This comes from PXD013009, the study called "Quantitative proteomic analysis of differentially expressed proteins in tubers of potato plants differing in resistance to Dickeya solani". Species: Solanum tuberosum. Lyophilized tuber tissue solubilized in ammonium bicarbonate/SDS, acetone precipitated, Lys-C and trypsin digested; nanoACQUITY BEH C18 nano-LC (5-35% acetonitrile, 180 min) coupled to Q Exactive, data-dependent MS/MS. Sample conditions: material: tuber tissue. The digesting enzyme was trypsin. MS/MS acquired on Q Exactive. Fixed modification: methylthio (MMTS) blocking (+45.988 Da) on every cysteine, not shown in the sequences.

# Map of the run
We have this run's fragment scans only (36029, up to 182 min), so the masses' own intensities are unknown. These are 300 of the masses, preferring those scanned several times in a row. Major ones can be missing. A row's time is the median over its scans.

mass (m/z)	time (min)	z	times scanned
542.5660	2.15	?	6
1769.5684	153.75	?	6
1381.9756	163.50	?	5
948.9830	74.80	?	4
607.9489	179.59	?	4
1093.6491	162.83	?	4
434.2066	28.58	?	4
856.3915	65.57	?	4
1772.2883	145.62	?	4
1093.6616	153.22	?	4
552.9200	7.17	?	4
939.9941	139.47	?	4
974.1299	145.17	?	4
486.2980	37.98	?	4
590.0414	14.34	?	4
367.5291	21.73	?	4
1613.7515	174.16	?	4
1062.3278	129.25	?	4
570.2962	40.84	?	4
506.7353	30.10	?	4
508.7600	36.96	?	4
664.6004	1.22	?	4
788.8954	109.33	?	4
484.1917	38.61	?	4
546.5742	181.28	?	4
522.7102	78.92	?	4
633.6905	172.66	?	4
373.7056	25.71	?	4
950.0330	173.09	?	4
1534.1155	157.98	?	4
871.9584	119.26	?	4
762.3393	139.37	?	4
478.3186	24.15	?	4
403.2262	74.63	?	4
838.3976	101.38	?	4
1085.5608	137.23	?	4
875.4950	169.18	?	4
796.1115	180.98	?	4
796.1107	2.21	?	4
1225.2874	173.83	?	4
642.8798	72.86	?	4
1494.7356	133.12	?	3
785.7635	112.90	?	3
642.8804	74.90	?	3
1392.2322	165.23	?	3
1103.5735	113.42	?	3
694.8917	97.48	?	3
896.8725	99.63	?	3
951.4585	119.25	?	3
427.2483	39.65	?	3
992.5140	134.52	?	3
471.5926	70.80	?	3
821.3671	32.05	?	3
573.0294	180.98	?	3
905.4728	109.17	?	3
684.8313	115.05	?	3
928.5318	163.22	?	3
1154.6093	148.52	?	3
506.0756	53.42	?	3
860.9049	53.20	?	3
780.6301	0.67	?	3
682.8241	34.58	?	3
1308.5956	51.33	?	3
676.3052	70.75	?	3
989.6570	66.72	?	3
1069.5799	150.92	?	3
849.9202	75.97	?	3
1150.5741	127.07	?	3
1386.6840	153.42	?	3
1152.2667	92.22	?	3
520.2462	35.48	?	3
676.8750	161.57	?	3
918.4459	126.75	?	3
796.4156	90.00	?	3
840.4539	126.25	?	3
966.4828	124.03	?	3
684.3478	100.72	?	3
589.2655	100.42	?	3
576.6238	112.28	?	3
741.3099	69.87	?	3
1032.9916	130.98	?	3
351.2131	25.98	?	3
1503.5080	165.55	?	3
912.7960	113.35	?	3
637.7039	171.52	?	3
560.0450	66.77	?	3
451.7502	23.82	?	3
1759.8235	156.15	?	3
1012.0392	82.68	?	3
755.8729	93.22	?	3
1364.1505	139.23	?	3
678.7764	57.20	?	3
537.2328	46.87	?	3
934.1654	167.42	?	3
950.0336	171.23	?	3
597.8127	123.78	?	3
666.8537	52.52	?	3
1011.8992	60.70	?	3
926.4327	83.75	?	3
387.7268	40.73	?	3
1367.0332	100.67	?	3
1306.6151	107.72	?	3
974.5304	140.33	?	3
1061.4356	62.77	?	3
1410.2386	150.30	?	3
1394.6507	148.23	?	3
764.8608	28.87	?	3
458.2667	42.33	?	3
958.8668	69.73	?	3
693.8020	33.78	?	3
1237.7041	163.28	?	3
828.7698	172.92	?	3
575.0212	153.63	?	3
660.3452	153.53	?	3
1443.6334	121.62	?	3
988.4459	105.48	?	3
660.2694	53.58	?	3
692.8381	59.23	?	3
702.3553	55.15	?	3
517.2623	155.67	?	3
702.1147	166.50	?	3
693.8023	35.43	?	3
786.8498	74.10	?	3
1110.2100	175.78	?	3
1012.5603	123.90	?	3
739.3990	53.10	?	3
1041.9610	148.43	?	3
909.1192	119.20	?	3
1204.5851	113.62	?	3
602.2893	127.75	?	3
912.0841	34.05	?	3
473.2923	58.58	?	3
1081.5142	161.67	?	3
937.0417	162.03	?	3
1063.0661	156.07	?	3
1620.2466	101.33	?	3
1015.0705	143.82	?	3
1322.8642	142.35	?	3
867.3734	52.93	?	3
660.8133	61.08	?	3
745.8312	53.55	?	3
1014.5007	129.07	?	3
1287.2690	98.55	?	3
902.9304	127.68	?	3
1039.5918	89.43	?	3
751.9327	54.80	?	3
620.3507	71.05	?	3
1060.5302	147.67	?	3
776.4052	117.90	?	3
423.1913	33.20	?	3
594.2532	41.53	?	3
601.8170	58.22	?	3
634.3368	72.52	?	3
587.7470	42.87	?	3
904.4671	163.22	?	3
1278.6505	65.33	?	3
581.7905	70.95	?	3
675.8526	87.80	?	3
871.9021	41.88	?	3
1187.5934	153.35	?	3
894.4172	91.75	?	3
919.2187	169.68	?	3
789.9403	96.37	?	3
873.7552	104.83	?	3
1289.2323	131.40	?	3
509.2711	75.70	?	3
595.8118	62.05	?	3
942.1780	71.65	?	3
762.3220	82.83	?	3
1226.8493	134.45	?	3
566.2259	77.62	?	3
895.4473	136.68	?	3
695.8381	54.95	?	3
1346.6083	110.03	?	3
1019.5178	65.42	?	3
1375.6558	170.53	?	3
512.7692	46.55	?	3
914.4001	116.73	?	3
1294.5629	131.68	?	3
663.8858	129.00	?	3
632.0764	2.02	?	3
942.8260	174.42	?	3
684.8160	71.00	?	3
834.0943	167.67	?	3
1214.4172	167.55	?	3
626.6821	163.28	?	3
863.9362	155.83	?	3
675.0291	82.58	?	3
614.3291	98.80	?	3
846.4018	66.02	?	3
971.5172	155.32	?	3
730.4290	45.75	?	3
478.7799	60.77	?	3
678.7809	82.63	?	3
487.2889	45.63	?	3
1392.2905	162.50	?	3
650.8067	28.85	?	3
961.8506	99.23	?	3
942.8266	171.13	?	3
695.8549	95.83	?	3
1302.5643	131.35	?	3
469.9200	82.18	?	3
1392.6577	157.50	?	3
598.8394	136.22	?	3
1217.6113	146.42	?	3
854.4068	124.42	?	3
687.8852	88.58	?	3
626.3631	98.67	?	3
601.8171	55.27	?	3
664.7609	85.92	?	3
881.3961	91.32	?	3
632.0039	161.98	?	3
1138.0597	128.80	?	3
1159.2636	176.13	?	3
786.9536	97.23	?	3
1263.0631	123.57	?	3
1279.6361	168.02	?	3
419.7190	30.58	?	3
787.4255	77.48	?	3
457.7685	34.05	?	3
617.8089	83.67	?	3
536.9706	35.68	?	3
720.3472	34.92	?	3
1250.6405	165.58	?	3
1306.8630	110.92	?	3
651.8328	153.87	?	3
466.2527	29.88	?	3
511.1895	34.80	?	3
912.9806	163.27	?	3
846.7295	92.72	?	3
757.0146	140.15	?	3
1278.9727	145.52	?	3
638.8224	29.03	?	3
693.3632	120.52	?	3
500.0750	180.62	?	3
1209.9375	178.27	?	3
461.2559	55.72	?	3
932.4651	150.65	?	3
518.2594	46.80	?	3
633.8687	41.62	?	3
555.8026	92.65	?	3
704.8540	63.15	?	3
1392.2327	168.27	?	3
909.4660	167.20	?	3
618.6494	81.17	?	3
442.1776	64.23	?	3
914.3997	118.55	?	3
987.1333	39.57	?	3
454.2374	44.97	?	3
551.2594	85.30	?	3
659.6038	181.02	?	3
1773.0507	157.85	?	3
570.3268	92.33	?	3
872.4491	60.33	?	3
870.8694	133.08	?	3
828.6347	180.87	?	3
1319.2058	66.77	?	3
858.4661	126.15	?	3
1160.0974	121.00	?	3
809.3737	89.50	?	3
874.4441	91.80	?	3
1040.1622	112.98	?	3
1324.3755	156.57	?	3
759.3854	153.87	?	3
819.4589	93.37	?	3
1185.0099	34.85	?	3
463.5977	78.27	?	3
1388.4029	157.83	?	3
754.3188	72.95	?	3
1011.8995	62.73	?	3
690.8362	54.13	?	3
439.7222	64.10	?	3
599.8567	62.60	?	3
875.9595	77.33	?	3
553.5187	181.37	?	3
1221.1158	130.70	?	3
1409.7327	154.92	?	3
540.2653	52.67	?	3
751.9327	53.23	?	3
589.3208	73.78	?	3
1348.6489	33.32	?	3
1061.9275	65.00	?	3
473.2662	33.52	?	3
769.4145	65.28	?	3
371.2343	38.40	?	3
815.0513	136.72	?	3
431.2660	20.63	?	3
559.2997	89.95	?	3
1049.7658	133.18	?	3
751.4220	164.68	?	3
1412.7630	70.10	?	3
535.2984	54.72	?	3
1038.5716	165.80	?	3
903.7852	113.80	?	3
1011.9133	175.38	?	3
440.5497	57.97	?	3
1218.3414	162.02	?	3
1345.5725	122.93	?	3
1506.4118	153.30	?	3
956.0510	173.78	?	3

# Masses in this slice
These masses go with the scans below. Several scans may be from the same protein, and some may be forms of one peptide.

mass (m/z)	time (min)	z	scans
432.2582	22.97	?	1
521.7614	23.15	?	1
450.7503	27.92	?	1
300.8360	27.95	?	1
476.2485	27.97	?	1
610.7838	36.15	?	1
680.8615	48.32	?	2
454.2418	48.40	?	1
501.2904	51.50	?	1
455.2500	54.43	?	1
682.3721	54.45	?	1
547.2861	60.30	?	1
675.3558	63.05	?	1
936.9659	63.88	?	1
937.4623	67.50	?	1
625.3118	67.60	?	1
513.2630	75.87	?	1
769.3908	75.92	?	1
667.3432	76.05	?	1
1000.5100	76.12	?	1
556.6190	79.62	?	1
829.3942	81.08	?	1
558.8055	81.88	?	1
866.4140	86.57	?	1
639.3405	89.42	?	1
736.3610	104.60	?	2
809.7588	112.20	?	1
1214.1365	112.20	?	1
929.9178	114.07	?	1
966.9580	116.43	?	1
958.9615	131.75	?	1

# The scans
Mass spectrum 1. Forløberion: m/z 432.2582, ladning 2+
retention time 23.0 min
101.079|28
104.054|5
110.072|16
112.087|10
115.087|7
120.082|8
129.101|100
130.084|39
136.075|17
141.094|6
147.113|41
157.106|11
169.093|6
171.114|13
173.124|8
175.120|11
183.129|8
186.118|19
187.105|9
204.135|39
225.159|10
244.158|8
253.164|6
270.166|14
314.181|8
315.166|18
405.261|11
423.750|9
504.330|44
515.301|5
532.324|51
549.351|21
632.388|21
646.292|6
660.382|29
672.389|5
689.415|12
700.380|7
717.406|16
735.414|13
Explained peaks: 112.087: imm R-NH3; 129.101: y1-H2O; 130.084: y1-NH3; 136.075: imm Y; 147.113: y1; 187.105: y2-NH3; 204.135: y2; 253.164: b2-NH3; 314.181: y3-H2O; 315.166: y3-NH3; 405.261: a3; 423.750: parent-NH3^2; 504.330: a4; 515.301: b4-NH3; 532.324: b4; 632.388: a5; 660.382: b5; 689.415: a6; 700.380: b6-NH3; 717.406: b6
Best match: RLYVQGK
Confidence in the match: 90%

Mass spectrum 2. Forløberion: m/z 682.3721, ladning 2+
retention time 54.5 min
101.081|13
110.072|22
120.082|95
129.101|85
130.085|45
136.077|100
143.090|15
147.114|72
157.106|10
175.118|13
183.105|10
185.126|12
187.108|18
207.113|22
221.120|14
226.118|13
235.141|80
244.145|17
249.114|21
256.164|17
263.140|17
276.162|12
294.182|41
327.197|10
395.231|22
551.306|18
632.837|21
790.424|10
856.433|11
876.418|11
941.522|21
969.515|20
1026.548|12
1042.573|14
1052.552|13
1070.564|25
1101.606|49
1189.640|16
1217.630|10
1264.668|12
Explained peaks: 120.082: imm F; 129.101: y1-H2O; 130.085: y1-NH3; 136.077: imm Y; 147.114: y1; 235.141: a2; 263.140: b2; 294.182: y2; 395.231: y3; 551.306: y10^2; 632.837: y11^2; 856.433: b8; 941.522: a9; 969.515: b9; 1042.573: a10; 1052.552: b10-H2O; 1070.564: b10; 1101.606: y10; 1189.640: a11; 1217.630: b11; 1264.668: y11
Best match: VYGPDRPAITFK
Confidence in the match: 99%

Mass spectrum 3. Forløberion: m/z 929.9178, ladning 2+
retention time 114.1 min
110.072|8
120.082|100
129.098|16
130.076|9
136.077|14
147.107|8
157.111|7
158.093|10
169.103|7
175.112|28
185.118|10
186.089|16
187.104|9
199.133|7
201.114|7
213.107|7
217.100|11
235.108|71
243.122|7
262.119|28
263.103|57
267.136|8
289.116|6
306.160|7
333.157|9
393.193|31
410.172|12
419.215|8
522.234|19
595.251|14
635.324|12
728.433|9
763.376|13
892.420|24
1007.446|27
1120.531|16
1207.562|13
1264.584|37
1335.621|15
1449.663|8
Explained peaks: 120.082: imm F; 158.093: y1-NH3; 186.089: int NA; 235.108: a2; 262.119: int FN; 263.103: b2; 306.160: y2; 333.157: int FNA; 393.193: y3; 410.172: b3; 522.234: y4; 595.251: b5; 635.324: y5; 763.376: y6; 892.420: y7; 1007.446: y8; 1120.531: y9; 1207.562: y10; 1264.584: y11; 1335.621: y12; 1449.663: y13
Best match: DFFNAGSLDEQLESMR
Confidence in the match: 99%

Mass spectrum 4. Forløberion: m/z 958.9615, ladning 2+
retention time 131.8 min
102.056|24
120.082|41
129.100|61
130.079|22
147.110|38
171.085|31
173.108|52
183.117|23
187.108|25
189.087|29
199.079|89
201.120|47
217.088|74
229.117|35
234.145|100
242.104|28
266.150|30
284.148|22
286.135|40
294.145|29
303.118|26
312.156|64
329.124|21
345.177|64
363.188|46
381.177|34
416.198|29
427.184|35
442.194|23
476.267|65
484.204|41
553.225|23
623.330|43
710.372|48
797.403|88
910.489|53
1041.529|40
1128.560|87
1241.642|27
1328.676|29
Explained peaks: 102.056: a1; 120.082: imm F; 189.087: a2; 229.117: int LD; 234.145: y2; 312.156: b3-H2O; 345.177: y3-H2O; 363.188: y3; 427.184: b4-H2O; 476.267: y4; 484.204: b5-H2O; 710.372: y6; 797.403: y7; 910.489: y8; 1041.529: y9; 1128.560: y10; 1241.642: y11; 1328.676: y12
Best match: ESLDGSSLSMLSSFLESK
Confidence in the match: 99%

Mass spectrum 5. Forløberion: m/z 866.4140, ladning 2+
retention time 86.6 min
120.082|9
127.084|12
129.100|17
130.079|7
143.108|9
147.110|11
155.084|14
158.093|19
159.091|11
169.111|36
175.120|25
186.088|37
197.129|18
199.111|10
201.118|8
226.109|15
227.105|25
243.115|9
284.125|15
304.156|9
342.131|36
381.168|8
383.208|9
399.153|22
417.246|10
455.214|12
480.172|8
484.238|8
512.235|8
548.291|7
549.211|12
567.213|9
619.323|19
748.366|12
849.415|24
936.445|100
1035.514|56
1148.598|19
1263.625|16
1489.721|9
Explained peaks: 158.093: a2; 175.120: y1; 186.088: b2; 227.105: int PE; 284.125: int GPE; 342.131: int PED; 399.153: int GPED; 417.246: y3; 455.214: int PEDL; 548.291: y4; 619.323: y5; 748.366: y6; 849.415: y7; 936.445: y8; 1035.514: y9; 1148.598: y10; 1263.625: y11; 1489.721: y13
Best match: NAGPEDLVSTEAMLER
Confidence in the match: 99%

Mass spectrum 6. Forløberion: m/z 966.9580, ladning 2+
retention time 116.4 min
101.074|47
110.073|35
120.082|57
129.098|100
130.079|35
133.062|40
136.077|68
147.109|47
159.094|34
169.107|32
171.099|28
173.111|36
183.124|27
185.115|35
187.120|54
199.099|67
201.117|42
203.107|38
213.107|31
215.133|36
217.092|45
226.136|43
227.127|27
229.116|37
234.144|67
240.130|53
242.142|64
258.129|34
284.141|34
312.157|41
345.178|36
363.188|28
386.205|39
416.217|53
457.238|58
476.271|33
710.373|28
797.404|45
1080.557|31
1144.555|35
Against scan 4, the neutral mass is about 15.99 Da heavier. The peaks in common include that scan's y2, y3, y4, y6 and y7. Moved by the same mass: that scan's y10 to 1144.555.
Explained peaks: 120.082: imm F; 234.144: y2; 312.157: b3-H2O; 345.178: y3-H2O; 363.188: y3; 476.271: y4; 710.373: y6; 797.404: y7; 1080.557: y10-CH4SO; 1144.555: y10
Best match: ESLDGSSLSM[+15.9949]LSSFLESK
Confidence in the match: 90%

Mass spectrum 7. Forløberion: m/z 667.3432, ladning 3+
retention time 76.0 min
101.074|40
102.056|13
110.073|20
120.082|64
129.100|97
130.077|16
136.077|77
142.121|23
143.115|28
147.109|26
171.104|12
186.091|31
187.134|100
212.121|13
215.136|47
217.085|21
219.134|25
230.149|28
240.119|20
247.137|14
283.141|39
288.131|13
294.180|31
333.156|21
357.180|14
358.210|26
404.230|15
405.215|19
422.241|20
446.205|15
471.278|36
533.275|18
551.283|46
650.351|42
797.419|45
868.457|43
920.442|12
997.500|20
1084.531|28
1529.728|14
Explained peaks: 102.056: imm E; 120.082: imm F; 136.077: imm Y; 230.149: int TK; 283.141: int QPG; 294.180: y2; 357.180: int VEQ; 358.210: int TKQ; 404.230: y3-H2O; 405.215: y3-NH3; 422.241: y3; 446.205: int PGQY; 533.275: y4-H2O; 551.283: y4; 650.351: y5; 797.419: y6; 868.457: y7; 997.500: y8; 1084.531: y9; 1529.728: y13
Best match: ITKQPGQYSEAFVEQFK
Confidence in the match: 99%

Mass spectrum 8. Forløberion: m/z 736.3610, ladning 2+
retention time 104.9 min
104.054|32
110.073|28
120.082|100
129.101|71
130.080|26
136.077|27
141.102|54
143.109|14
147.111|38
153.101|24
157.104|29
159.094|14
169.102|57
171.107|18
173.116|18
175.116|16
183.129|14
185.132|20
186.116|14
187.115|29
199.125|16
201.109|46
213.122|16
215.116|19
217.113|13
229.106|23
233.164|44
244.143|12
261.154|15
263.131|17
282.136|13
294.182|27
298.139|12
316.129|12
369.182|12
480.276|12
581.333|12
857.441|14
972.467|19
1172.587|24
Explained peaks: 104.054: imm M; 120.082: imm F; 129.101: y1-H2O; 141.102: a2; 147.111: y1; 294.182: y2; 480.276: y4; 581.333: y5; 857.441: y7; 972.467: y8; 1172.587: y10
Best match: APMSLDFETSVFK
Confidence in the match: 99%

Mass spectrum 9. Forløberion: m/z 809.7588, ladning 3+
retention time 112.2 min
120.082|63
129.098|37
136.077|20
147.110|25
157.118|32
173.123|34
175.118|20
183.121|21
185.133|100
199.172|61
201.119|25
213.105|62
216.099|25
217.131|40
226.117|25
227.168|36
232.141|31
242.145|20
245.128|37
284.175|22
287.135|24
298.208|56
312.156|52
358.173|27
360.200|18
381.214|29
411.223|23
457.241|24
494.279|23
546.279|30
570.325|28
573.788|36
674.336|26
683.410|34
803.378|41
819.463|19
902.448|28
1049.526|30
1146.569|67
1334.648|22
Explained peaks: 120.082: imm F; 175.118: y1; 232.141: y2; 287.135: int SQA; 312.156: int VPD; 358.173: int SQAA; 360.200: y3; 411.223: int VPDV; 546.279: y4; 573.788: y9^2; 674.336: y5; 683.410: b7; 803.378: y6; 902.448: y7; 1049.526: y8; 1146.569: y9; 1334.648: y11
Best match: IISQAAVPDVVTSPFVEQWQGR
Confidence in the match: 99%

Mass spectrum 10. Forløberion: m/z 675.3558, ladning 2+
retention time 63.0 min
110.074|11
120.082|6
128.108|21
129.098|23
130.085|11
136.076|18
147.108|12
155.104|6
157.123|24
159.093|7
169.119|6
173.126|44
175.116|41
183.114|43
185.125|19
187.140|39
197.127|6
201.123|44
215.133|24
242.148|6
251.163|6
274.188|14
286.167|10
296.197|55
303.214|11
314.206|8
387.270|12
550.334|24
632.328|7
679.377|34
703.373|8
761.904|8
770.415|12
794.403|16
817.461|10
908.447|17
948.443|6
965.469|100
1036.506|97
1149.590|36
Explained peaks: 136.076: imm Y; 173.126: a2; 183.114: b2-H2O; 201.123: b2; 242.148: int LAG; 274.188: y2; 296.197: b3-H2O; 314.206: b3; 387.270: y3; 550.334: y4; 679.377: y5; 794.403: y6; 908.447: y7; 948.443: y8-NH3; 965.469: y8; 1036.506: y9; 1149.590: y10
Best match: VTLAGNDEYIVR
Confidence in the match: 99%

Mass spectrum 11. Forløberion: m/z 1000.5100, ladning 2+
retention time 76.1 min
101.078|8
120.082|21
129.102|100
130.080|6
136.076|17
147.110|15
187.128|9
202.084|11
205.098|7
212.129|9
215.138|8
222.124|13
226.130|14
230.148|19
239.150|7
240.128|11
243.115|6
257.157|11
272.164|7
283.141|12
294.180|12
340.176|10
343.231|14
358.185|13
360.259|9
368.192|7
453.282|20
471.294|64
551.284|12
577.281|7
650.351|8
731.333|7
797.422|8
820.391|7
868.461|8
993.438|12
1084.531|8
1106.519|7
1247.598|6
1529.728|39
The same neutral mass as scan 7, in a different charge state and at about the same time. Shared peaks include scan 7's y2, y4, y5, y6, y7, y9 and y13.
Explained peaks: 120.082: imm F; 129.102: y1-H2O; 136.076: imm Y; 215.138: b2; 283.141: int QPG; 294.180: y2; 343.231: b3; 453.282: b4-H2O; 471.294: b4; 551.284: y4; 650.351: y5; 797.422: y6; 820.391: y14-H2O^2; 868.461: y7; 1084.531: y9; 1247.598: y10; 1529.728: y13
Best match: ITKQPGQYSEAFVEQFK
Confidence in the match: 99%

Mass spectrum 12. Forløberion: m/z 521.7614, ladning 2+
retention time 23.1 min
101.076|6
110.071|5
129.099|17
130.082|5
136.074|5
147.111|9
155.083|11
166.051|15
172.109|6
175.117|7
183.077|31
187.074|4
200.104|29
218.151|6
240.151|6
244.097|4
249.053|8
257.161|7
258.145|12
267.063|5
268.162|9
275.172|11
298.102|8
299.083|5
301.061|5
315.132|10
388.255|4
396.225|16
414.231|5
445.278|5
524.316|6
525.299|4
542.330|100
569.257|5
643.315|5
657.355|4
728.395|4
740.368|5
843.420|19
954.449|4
Explained peaks: 147.111: y1; 155.083: int PG; 172.109: a2; 183.077: b2-NH3; 200.104: b2; 257.161: y2-H2O; 258.145: y2-NH3; 275.172: y2; 298.102: b3-NH3; 315.132: b3; 388.255: y3; 396.225: int PGLQ; 445.278: y4; 525.299: y5-NH3; 542.330: y5; 657.355: y6; 728.395: y7; 843.420: y8; 954.449: y9-NH3
Best match: AQDADPGLQK
Confidence in the match: 99%

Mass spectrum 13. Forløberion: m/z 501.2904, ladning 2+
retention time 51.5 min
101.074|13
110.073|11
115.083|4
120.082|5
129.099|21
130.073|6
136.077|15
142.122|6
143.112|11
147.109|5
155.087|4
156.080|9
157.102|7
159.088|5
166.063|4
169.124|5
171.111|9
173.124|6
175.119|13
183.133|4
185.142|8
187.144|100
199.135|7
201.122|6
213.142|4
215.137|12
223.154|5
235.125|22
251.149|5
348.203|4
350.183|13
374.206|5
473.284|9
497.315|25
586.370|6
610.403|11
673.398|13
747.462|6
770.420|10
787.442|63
Explained peaks: 175.119: y1; 187.144: a2; 201.122: int SL; 215.137: b2; 473.284: y4; 586.370: y5; 673.398: y6; 770.420: y7-NH3; 787.442: y7
Best match: TINSLNALR
Confidence in the match: 99%

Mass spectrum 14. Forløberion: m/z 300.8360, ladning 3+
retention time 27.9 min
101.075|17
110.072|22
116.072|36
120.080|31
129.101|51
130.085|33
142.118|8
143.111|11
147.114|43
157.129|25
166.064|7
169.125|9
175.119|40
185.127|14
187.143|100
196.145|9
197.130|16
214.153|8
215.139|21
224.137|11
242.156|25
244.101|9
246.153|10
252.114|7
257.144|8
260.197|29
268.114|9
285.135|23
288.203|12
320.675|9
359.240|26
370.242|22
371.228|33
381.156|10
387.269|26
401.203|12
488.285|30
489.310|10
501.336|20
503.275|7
Explained peaks: 110.072: imm H; 120.080: imm F; 129.101: y1-H2O; 130.085: y1-NH3; 147.114: y1; 260.197: y2; 320.675: y5^2; 371.228: y3-H2O; 503.275: y4
Best match: IFHNELK
Confidence in the match: 95%

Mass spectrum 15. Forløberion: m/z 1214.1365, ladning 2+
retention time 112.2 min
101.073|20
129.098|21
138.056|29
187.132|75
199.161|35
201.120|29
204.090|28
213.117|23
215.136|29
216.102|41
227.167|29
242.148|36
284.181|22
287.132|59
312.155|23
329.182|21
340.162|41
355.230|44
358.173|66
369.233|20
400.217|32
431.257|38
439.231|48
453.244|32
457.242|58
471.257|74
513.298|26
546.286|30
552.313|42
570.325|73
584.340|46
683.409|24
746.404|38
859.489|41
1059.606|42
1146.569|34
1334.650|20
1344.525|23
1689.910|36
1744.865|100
Same neutral mass as scan 9, at another charge and at about the same time. Shared peaks include that scan's b7, y9 and y11.
Explained peaks: 101.073: imm Q; 513.298: b5; 584.340: b6; 683.409: b7; 1146.569: y9; 1334.650: y11; 1744.865: y15
Best match: IISQAAVPDVVTSPFVEQWQGR
Confidence in the match: 90%

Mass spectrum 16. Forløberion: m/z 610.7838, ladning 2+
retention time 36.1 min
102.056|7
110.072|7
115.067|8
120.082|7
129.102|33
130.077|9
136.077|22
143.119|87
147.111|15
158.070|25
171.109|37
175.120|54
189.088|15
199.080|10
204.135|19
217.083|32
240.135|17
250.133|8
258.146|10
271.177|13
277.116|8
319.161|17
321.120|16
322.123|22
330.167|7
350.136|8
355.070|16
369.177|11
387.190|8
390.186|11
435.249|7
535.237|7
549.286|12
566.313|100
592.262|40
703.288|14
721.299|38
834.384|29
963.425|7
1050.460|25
Explained peaks: 102.056: imm E; 129.102: y1-H2O; 143.119: a2; 147.111: y1; 189.088: int SE-CO; 204.135: y2; 217.083: int SE; 240.135: b3-H2O; 258.146: b3; 319.161: y3; 330.167: int ISE; 369.177: b4-H2O; 387.190: b4; 535.237: y5; 592.262: y6; 703.288: y7-H2O; 721.299: y7; 834.384: y8; 963.425: y9; 1050.460: y10
Best match: GISEIEGSEDGK
Confidence in the match: 99%

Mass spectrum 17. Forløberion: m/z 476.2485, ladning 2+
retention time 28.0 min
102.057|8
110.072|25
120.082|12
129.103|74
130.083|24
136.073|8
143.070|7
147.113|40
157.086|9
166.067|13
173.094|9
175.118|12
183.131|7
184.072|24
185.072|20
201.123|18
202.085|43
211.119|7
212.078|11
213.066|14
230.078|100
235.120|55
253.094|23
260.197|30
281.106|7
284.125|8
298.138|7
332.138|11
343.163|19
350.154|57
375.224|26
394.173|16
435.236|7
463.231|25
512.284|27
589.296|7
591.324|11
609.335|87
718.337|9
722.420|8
Explained peaks: 110.072: imm H; 129.103: y1-H2O; 147.113: y1; 202.085: a2; 230.078: b2; 235.120: int PH; 253.094: int HD; 260.197: y2; 343.163: b3; 375.224: y3; 463.231: int DIPH; 512.284: y4; 591.324: y5-H2O; 609.335: y5; 722.420: y6
Best match: NDIPHDLK
Confidence in the match: 99%

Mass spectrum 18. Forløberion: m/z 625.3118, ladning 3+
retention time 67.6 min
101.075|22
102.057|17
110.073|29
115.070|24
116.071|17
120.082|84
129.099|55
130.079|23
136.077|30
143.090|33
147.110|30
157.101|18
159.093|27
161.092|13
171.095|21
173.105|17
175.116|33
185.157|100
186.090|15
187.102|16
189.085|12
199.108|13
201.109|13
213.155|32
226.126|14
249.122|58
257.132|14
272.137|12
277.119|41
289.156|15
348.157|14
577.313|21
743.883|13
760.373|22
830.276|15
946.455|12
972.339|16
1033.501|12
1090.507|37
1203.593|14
Explained peaks: 110.073: imm H; 136.077: imm Y; 159.093: imm W; 760.373: y6; 946.455: y7; 1090.507: y9; 1203.593: y10
Best match: LVGSQGEIGSWGHEYVR
Confidence in the match: 85%

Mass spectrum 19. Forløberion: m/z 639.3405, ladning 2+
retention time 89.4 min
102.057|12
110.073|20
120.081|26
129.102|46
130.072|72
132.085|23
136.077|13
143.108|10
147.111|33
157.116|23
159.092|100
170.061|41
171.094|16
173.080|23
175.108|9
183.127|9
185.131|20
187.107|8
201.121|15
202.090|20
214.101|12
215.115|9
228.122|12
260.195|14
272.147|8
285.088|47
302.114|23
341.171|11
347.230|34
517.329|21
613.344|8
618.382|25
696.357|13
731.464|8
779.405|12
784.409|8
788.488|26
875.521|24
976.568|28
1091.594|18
Explained peaks: 129.102: y1-H2O; 147.111: y1; 159.092: imm W; 260.195: y2; 302.114: b2; 347.230: y3; 517.329: y5; 618.382: y6; 731.464: y7; 788.488: y8; 875.521: y9; 976.568: y10; 1091.594: y11
Best match: WDTSGLTGISLK
Confidence in the match: 99%

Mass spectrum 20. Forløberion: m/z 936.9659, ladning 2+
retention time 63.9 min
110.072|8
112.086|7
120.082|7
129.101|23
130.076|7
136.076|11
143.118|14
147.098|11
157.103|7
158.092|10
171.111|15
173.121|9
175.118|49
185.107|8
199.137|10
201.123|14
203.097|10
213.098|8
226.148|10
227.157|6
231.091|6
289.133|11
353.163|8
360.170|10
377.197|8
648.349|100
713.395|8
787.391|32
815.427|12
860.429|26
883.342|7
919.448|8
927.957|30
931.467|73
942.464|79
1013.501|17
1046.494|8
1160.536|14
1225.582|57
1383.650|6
Explained peaks: 112.086: imm R-NH3; 143.118: a2; 158.092: y1-NH3; 171.111: b2; 175.118: y1; 201.123: int SI; 289.133: y2-NH3; 360.170: y3-NH3; 377.197: y3; 648.349: y6; 713.395: b7; 787.391: y15^2; 860.429: y8; 927.957: parent-H2O^2; 931.467: y9; 942.464: b9; 1013.501: b10; 1046.494: y10; 1160.536: y11; 1225.582: b12; 1383.650: b14
Best match: GLESGLRNDAPDASIAMR
Confidence in the match: 99%

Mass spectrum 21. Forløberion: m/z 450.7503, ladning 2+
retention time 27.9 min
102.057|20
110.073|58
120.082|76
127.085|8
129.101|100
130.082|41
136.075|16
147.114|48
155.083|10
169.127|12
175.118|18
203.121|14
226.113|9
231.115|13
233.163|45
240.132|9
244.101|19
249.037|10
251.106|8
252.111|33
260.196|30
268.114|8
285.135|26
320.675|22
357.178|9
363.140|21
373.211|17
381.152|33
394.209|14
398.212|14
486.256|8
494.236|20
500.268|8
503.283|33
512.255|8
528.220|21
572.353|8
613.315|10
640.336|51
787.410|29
The same neutral mass as scan 14, in a different charge state and at about the same time. Recurring here: that scan's y1, y2, y4 and y5^2.
Explained peaks: 110.073: imm H; 120.082: imm F; 129.101: y1-H2O; 147.114: y1; 233.163: a2; 252.111: int HN; 260.196: y2; 285.135: int FH; 320.675: y5^2; 357.178: int NEL; 363.140: int HNE-H2O; 381.152: int HNE; 394.209: y6^2; 398.212: b3; 486.256: y4-NH3; 494.236: int HNEL; 503.283: y4; 512.255: b4; 528.220: int FHNE; 640.336: y5; 787.410: y6
Best match: IFHNELK
Confidence in the match: 99%

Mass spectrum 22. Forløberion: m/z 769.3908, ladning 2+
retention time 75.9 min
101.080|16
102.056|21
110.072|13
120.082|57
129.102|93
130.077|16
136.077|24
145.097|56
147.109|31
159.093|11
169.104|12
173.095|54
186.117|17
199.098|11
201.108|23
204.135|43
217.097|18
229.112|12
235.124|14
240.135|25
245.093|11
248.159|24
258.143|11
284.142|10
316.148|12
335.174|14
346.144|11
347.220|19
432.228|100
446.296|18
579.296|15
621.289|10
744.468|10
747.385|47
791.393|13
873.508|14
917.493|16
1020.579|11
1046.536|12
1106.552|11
Explained peaks: 102.056: imm E; 120.082: imm F; 129.102: y1-H2O; 204.135: y2; 217.097: b2-H2O; 335.174: y3; 346.144: b3-H2O; 432.228: y4; 579.296: y5; 621.289: b5; 747.385: y7; 791.393: b7; 917.493: y9; 1046.536: y10; 1106.552: b10
Best match: FSEKEGLPAFPMGK
Confidence in the match: 99%

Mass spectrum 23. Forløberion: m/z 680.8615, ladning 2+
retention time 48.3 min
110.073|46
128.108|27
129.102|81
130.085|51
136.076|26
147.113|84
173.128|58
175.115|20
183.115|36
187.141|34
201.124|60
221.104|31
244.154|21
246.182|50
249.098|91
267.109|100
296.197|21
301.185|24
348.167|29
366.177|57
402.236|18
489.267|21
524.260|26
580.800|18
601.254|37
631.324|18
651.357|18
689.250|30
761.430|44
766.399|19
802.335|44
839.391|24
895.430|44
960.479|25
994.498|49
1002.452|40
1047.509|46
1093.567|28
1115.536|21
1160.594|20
Explained peaks: 110.073: imm H; 129.102: y1-H2O; 130.085: y1-NH3; 136.076: imm Y; 147.113: y1; 173.128: a2; 183.115: b2-H2O; 201.124: b2; 246.182: y2; 296.197: b3-H2O; 524.260: y9^2; 580.800: y10^2; 631.324: y11^2; 766.399: y6; 839.391: b8; 960.479: y8; 1002.452: b9; 1047.509: y9; 1115.536: b10; 1160.594: y10
Best match: VTLSGHDEYIVK
Confidence in the match: 99%

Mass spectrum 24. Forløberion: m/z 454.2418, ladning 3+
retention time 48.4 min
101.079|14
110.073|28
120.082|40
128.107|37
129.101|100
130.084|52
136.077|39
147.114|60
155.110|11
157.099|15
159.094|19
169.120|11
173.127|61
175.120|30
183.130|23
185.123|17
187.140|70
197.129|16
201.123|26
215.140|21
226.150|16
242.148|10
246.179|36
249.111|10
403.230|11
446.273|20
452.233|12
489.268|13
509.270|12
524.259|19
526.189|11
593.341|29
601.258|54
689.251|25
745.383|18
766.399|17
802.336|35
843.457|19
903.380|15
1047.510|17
The same neutral mass as scan 23, at another charge and at about the same time. Recurring here: that scan's b2, y1, y2, y6, y9 and y9^2.
Explained peaks: 110.073: imm H; 129.101: y1-H2O; 130.084: y1-NH3; 136.077: imm Y; 147.114: y1; 173.127: a2; 201.123: b2; 246.179: y2; 452.233: y7^2; 524.259: y9^2; 766.399: y6; 1047.510: y9
Best match: VTLSGHDEYIVK
Confidence in the match: 99%

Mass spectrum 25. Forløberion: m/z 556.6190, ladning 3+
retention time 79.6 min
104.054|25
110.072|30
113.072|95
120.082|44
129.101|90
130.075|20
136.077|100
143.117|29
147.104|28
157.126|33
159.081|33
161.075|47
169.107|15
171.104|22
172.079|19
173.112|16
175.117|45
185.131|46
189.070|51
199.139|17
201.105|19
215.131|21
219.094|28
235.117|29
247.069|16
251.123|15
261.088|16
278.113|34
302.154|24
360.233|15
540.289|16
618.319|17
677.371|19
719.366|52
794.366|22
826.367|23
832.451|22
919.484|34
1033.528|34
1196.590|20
Explained peaks: 104.054: imm M; 136.077: imm Y; 161.075: a2; 175.117: y1; 189.070: b2; 302.154: b3; 360.233: y3; 618.319: y5; 719.366: y6; 832.451: y7; 919.484: y8; 1033.528: y9; 1196.590: y10
Best match: GMLAVYNSLTEEGKR
Confidence in the match: 99%

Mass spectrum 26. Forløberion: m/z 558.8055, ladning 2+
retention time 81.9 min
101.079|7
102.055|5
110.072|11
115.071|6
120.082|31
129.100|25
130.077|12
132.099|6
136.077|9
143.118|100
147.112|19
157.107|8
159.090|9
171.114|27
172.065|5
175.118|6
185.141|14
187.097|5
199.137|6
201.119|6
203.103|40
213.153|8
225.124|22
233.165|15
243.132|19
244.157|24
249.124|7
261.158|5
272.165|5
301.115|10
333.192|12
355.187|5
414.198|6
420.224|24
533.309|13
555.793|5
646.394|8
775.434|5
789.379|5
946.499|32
Explained peaks: 102.055: imm E; 143.118: a2; 147.112: y1; 159.090: imm W; 171.114: b2; 225.124: int EL-H2O; 243.132: int EL; 301.115: int GNE; 333.192: y2; 414.198: int GNEL; 420.224: y3; 533.309: y4; 646.394: y5; 775.434: y6; 946.499: y8
Best match: AVGNELLSWK
Confidence in the match: 99%

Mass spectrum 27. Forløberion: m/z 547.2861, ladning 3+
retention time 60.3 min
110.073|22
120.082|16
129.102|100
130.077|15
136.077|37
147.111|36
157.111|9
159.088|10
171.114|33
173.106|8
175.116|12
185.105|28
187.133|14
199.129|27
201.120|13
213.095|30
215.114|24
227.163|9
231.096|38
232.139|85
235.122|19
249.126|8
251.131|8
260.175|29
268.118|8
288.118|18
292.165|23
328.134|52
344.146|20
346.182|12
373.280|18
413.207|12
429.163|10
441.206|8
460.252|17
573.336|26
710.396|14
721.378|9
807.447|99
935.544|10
Explained peaks: 110.073: imm H; 136.077: imm Y; 171.114: a2; 175.116: y1; 215.114: y2-NH3; 232.139: y2; 235.122: int PH; 292.165: int YK; 344.146: int DDI; 429.163: b4; 460.252: y4; 573.336: y5; 710.396: y6; 721.378: y12^2; 807.447: y7; 935.544: y8
Best match: TPDDIYKPHLLDGR
Confidence in the match: 99%

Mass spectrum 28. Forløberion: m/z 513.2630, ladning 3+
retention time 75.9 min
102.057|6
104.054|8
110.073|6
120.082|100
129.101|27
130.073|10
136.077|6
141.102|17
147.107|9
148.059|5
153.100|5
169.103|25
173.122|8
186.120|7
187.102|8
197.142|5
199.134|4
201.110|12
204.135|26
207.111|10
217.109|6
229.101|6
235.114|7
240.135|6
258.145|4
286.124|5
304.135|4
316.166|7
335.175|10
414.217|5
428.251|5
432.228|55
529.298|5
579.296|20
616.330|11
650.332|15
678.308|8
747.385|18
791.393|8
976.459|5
The same neutral mass as scan 22, in a different charge state and at about the same time. Recurring here: scan 22's b7, y2, y3, y4, y5 and y7.
Explained peaks: 104.054: imm M; 120.082: imm F; 129.101: y1-H2O; 204.135: y2; 207.111: a2; 229.101: int PM; 240.135: int EK-H2O; 258.145: int EK; 286.124: int PMG; 316.166: int PAF; 335.175: y3; 414.217: y4-H2O; 428.251: int KEGL; 432.228: y4; 579.296: y5; 650.332: y6; 678.308: b6; 747.385: y7; 791.393: b7
Best match: FSEKEGLPAFPMGK
Confidence in the match: 99%

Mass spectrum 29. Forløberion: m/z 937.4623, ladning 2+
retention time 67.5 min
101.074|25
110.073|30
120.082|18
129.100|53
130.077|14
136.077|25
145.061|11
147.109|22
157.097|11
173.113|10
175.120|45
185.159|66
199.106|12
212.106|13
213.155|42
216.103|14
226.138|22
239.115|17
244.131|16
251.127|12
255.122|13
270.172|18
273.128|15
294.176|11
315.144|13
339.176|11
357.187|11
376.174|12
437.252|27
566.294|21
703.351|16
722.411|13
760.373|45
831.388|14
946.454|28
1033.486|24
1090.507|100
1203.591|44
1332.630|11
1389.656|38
The same neutral mass as scan 18, at another charge and at about the same time. The peaks in common include that scan's y6, y7, y9 and y10.
Explained peaks: 110.073: imm H; 136.077: imm Y; 145.061: int GS; 157.097: int VG; 175.120: y1; 244.131: int VGS; 437.252: y3; 566.294: y4; 703.351: y5; 760.373: y6; 831.388: y15^2; 946.454: y7; 1033.486: y8; 1090.507: y9; 1203.591: y10; 1332.630: y11; 1389.656: y12
Best match: LVGSQGEIGSWGHEYVR
Confidence in the match: 99%

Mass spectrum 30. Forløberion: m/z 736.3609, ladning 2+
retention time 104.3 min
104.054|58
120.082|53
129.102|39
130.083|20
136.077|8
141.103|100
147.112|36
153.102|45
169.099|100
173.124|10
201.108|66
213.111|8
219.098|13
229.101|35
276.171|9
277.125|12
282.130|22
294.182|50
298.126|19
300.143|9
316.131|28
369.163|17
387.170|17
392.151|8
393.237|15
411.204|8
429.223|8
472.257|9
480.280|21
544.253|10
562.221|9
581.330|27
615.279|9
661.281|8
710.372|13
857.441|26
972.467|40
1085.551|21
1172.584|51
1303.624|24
The same precursor as scan 8. The peaks in common include scan 8's y1, y2, y4, y5, y7, y8 and y10.
Explained peaks: 104.054: imm M; 120.082: imm F; 129.102: y1-H2O; 141.103: a2; 147.112: y1; 169.099: b2; 201.108: int PM-CO; 229.101: int PM; 276.171: y2-H2O; 282.130: b3-H2O; 294.182: y2; 316.131: int PMS; 369.163: b4-H2O; 387.170: b4; 429.223: y7^2; 480.280: y4; 581.330: y5; 615.279: b6; 710.372: y6; 857.441: y7; 972.467: y8; 1085.551: y9; 1172.584: y10; 1303.624: y11
Best match: APMSLDFETSVFK
Confidence in the match: 99%

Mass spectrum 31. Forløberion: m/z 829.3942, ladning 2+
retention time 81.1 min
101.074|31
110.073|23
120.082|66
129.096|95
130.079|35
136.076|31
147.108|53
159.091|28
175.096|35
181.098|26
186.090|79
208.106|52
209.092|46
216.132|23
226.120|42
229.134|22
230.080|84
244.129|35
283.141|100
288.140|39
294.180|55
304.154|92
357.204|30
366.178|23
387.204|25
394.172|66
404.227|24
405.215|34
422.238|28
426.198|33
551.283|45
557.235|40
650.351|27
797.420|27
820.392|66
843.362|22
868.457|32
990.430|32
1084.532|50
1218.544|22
Compared with scan 11, the neutral mass is about 342.23 Da lighter. Recurring here: that scan's y2, y4, y5, y6, y7 and y9.
Explained peaks: 120.082: imm F; 136.076: imm Y; 208.106: b2-H2O; 209.092: b2-NH3; 226.120: b2; 283.141: b3; 294.180: y2; 394.172: b4-NH3; 404.227: y3-H2O; 405.215: y3-NH3; 422.238: y3; 551.283: y4; 557.235: b5-NH3; 650.351: y5; 797.420: y6; 820.392: parent-H2O^2; 843.362: b8-H2O; 868.457: y7; 990.430: b9-H2O; 1084.532: y9; 1218.544: b11-H2O
Best match: QPGQYSEAFVEQFK
Confidence in the match: 99%

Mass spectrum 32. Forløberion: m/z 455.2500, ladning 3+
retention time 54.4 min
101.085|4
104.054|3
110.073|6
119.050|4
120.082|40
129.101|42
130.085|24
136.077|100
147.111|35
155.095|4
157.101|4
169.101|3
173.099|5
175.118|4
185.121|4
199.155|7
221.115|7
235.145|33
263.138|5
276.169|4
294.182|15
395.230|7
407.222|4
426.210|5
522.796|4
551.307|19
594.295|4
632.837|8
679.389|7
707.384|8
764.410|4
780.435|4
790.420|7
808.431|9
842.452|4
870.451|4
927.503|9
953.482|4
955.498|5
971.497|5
The same neutral mass as scan 2, at another charge and at about the same time. The peaks in common include that scan's b2, y1, y2, y3, y10^2 and y11^2.
Explained peaks: 120.082: imm F; 129.101: y1-H2O; 130.085: y1-NH3; 136.077: imm Y; 147.111: y1; 235.145: a2; 263.138: b2; 276.169: y2-H2O; 294.182: y2; 395.230: y3; 426.210: int GPDR; 522.796: y9^2; 551.307: y10^2; 632.837: y11^2
Best match: VYGPDRPAITFK
Confidence in the match: 99%

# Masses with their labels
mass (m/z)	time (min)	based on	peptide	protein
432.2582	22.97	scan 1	RLYVQGK	Ketol-acid reductoisomerase (A0ABQ7UAY1)
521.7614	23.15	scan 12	AQDADPGLQK	26S proteasome non-ATPase regulatory subunit 2 homolog (M1AJV5)
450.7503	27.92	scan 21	IFHNELK	CBM20 domain-containing protein (A0ABQ7U0J2)
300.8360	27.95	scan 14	IFHNELK	CBM20 domain-containing protein (A0ABQ7U0J2)
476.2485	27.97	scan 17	NDIPHDLK	CBM20 domain-containing protein (A0ABQ7U0J2)
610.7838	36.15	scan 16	GISEIEGSEDGK	CBM20 domain-containing protein (A0ABQ7U0J2)
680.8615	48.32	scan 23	VTLSGHDEYIVK	a variant or close relative of Ketol-acid reductoisomerase (A0ABQ7UAY1)
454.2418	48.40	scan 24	VTLSGHDEYIVK	a variant or close relative of Ketol-acid reductoisomerase (A0ABQ7UAY1)
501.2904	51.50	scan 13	TINSLNALR	CBM20 domain-containing protein (A0ABQ7U0J2)
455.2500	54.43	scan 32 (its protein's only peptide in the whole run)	VYGPDRPAITFK	Embryo-specific 3 (A0ABQ7WT76) (rests on one peptide)
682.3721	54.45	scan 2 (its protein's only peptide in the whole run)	VYGPDRPAITFK	Embryo-specific 3 (A0ABQ7WT76) (rests on one peptide)
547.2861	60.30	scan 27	TPDDIYKPHLLDGR	26S proteasome non-ATPase regulatory subunit 2 homolog (M1AJV5)
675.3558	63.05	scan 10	VTLAGNDEYIVR	Ketol-acid reductoisomerase (A0ABQ7UAY1)
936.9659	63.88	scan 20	GLESGLRNDAPDASIAMR	CBM20 domain-containing protein (A0ABQ7U0J2)
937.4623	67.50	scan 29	LVGSQGEIGSWGHEYVR	26S proteasome non-ATPase regulatory subunit 2 homolog (M1AJV5)
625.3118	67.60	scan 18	LVGSQGEIGSWGHEYVR	26S proteasome non-ATPase regulatory subunit 2 homolog (M1AJV5)
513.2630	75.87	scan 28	FSEKEGLPAFPMGK	a variant or close relative of Ketol-acid reductoisomerase (A0ABQ7UAY1)
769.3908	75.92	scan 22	FSEKEGLPAFPMGK	a variant or close relative of Ketol-acid reductoisomerase (A0ABQ7UAY1)
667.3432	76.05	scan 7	ITKQPGQYSEAFVEQFK	CBM20 domain-containing protein (A0ABQ7U0J2)
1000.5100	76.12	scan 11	ITKQPGQYSEAFVEQFK	CBM20 domain-containing protein (A0ABQ7U0J2)
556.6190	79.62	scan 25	GMLAVYNSLTEEGKR	Ketol-acid reductoisomerase (A0ABQ7UAY1)
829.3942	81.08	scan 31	QPGQYSEAFVEQFK	CBM20 domain-containing protein (A0ABQ7U0J2)
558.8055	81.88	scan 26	AVGNELLSWK	CBM20 domain-containing protein (A0ABQ7U0J2)
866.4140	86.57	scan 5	NAGPEDLVSTEAMLER	CBM20 domain-containing protein (A0ABQ7U0J2)
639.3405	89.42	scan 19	WDTSGLTGISLK	CBM20 domain-containing protein (A0ABQ7U0J2)
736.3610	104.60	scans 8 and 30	APMSLDFETSVFK	a variant or close relative of Ketol-acid reductoisomerase (A0ABQ7UAY1)
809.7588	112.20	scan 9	IISQAAVPDVVTSPFVEQWQGR	CBM20 domain-containing protein (A0ABQ7U0J2)
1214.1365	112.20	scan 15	IISQAAVPDVVTSPFVEQWQGR	CBM20 domain-containing protein (A0ABQ7U0J2)
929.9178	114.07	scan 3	DFFNAGSLDEQLESMR	CBM20 domain-containing protein (A0ABQ7U0J2)
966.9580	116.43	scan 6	ESLDGSSLSM[+15.9949]LSSFLESK	CBM20 domain-containing protein (A0ABQ7U0J2)
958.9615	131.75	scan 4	ESLDGSSLSMLSSFLESK	CBM20 domain-containing protein (A0ABQ7U0J2)

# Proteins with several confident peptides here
- Scans 1, 8, 10, 22, 23, 24, 25, 28 and 30: 6 peptides of Ketol-acid reductoisomerase (KY290_032018, A0ABQ7UAY1) or of its close relatives.
- Scans 3, 4, 5, 6, 7, 9, 11, 13, 14, 15, 16, 17, 19, 20, 21, 26 and 31: 13 peptides of CBM20 domain-containing protein (KY290_038566, A0ABQ7U0J2). These scans cover residues 211-232, 251-262, 384-391, 405-478, 502-510, 516-533, 605-614 and 617-628 of its 1202 residues.
- Scans 12, 18, 27 and 29: 3 peptides of 26S proteasome non-ATPase regulatory subunit 2 homolog (LOC102586490, M1AJV5). These scans cover residues 60-69, 143-159 and 346-359 of its 896 residues.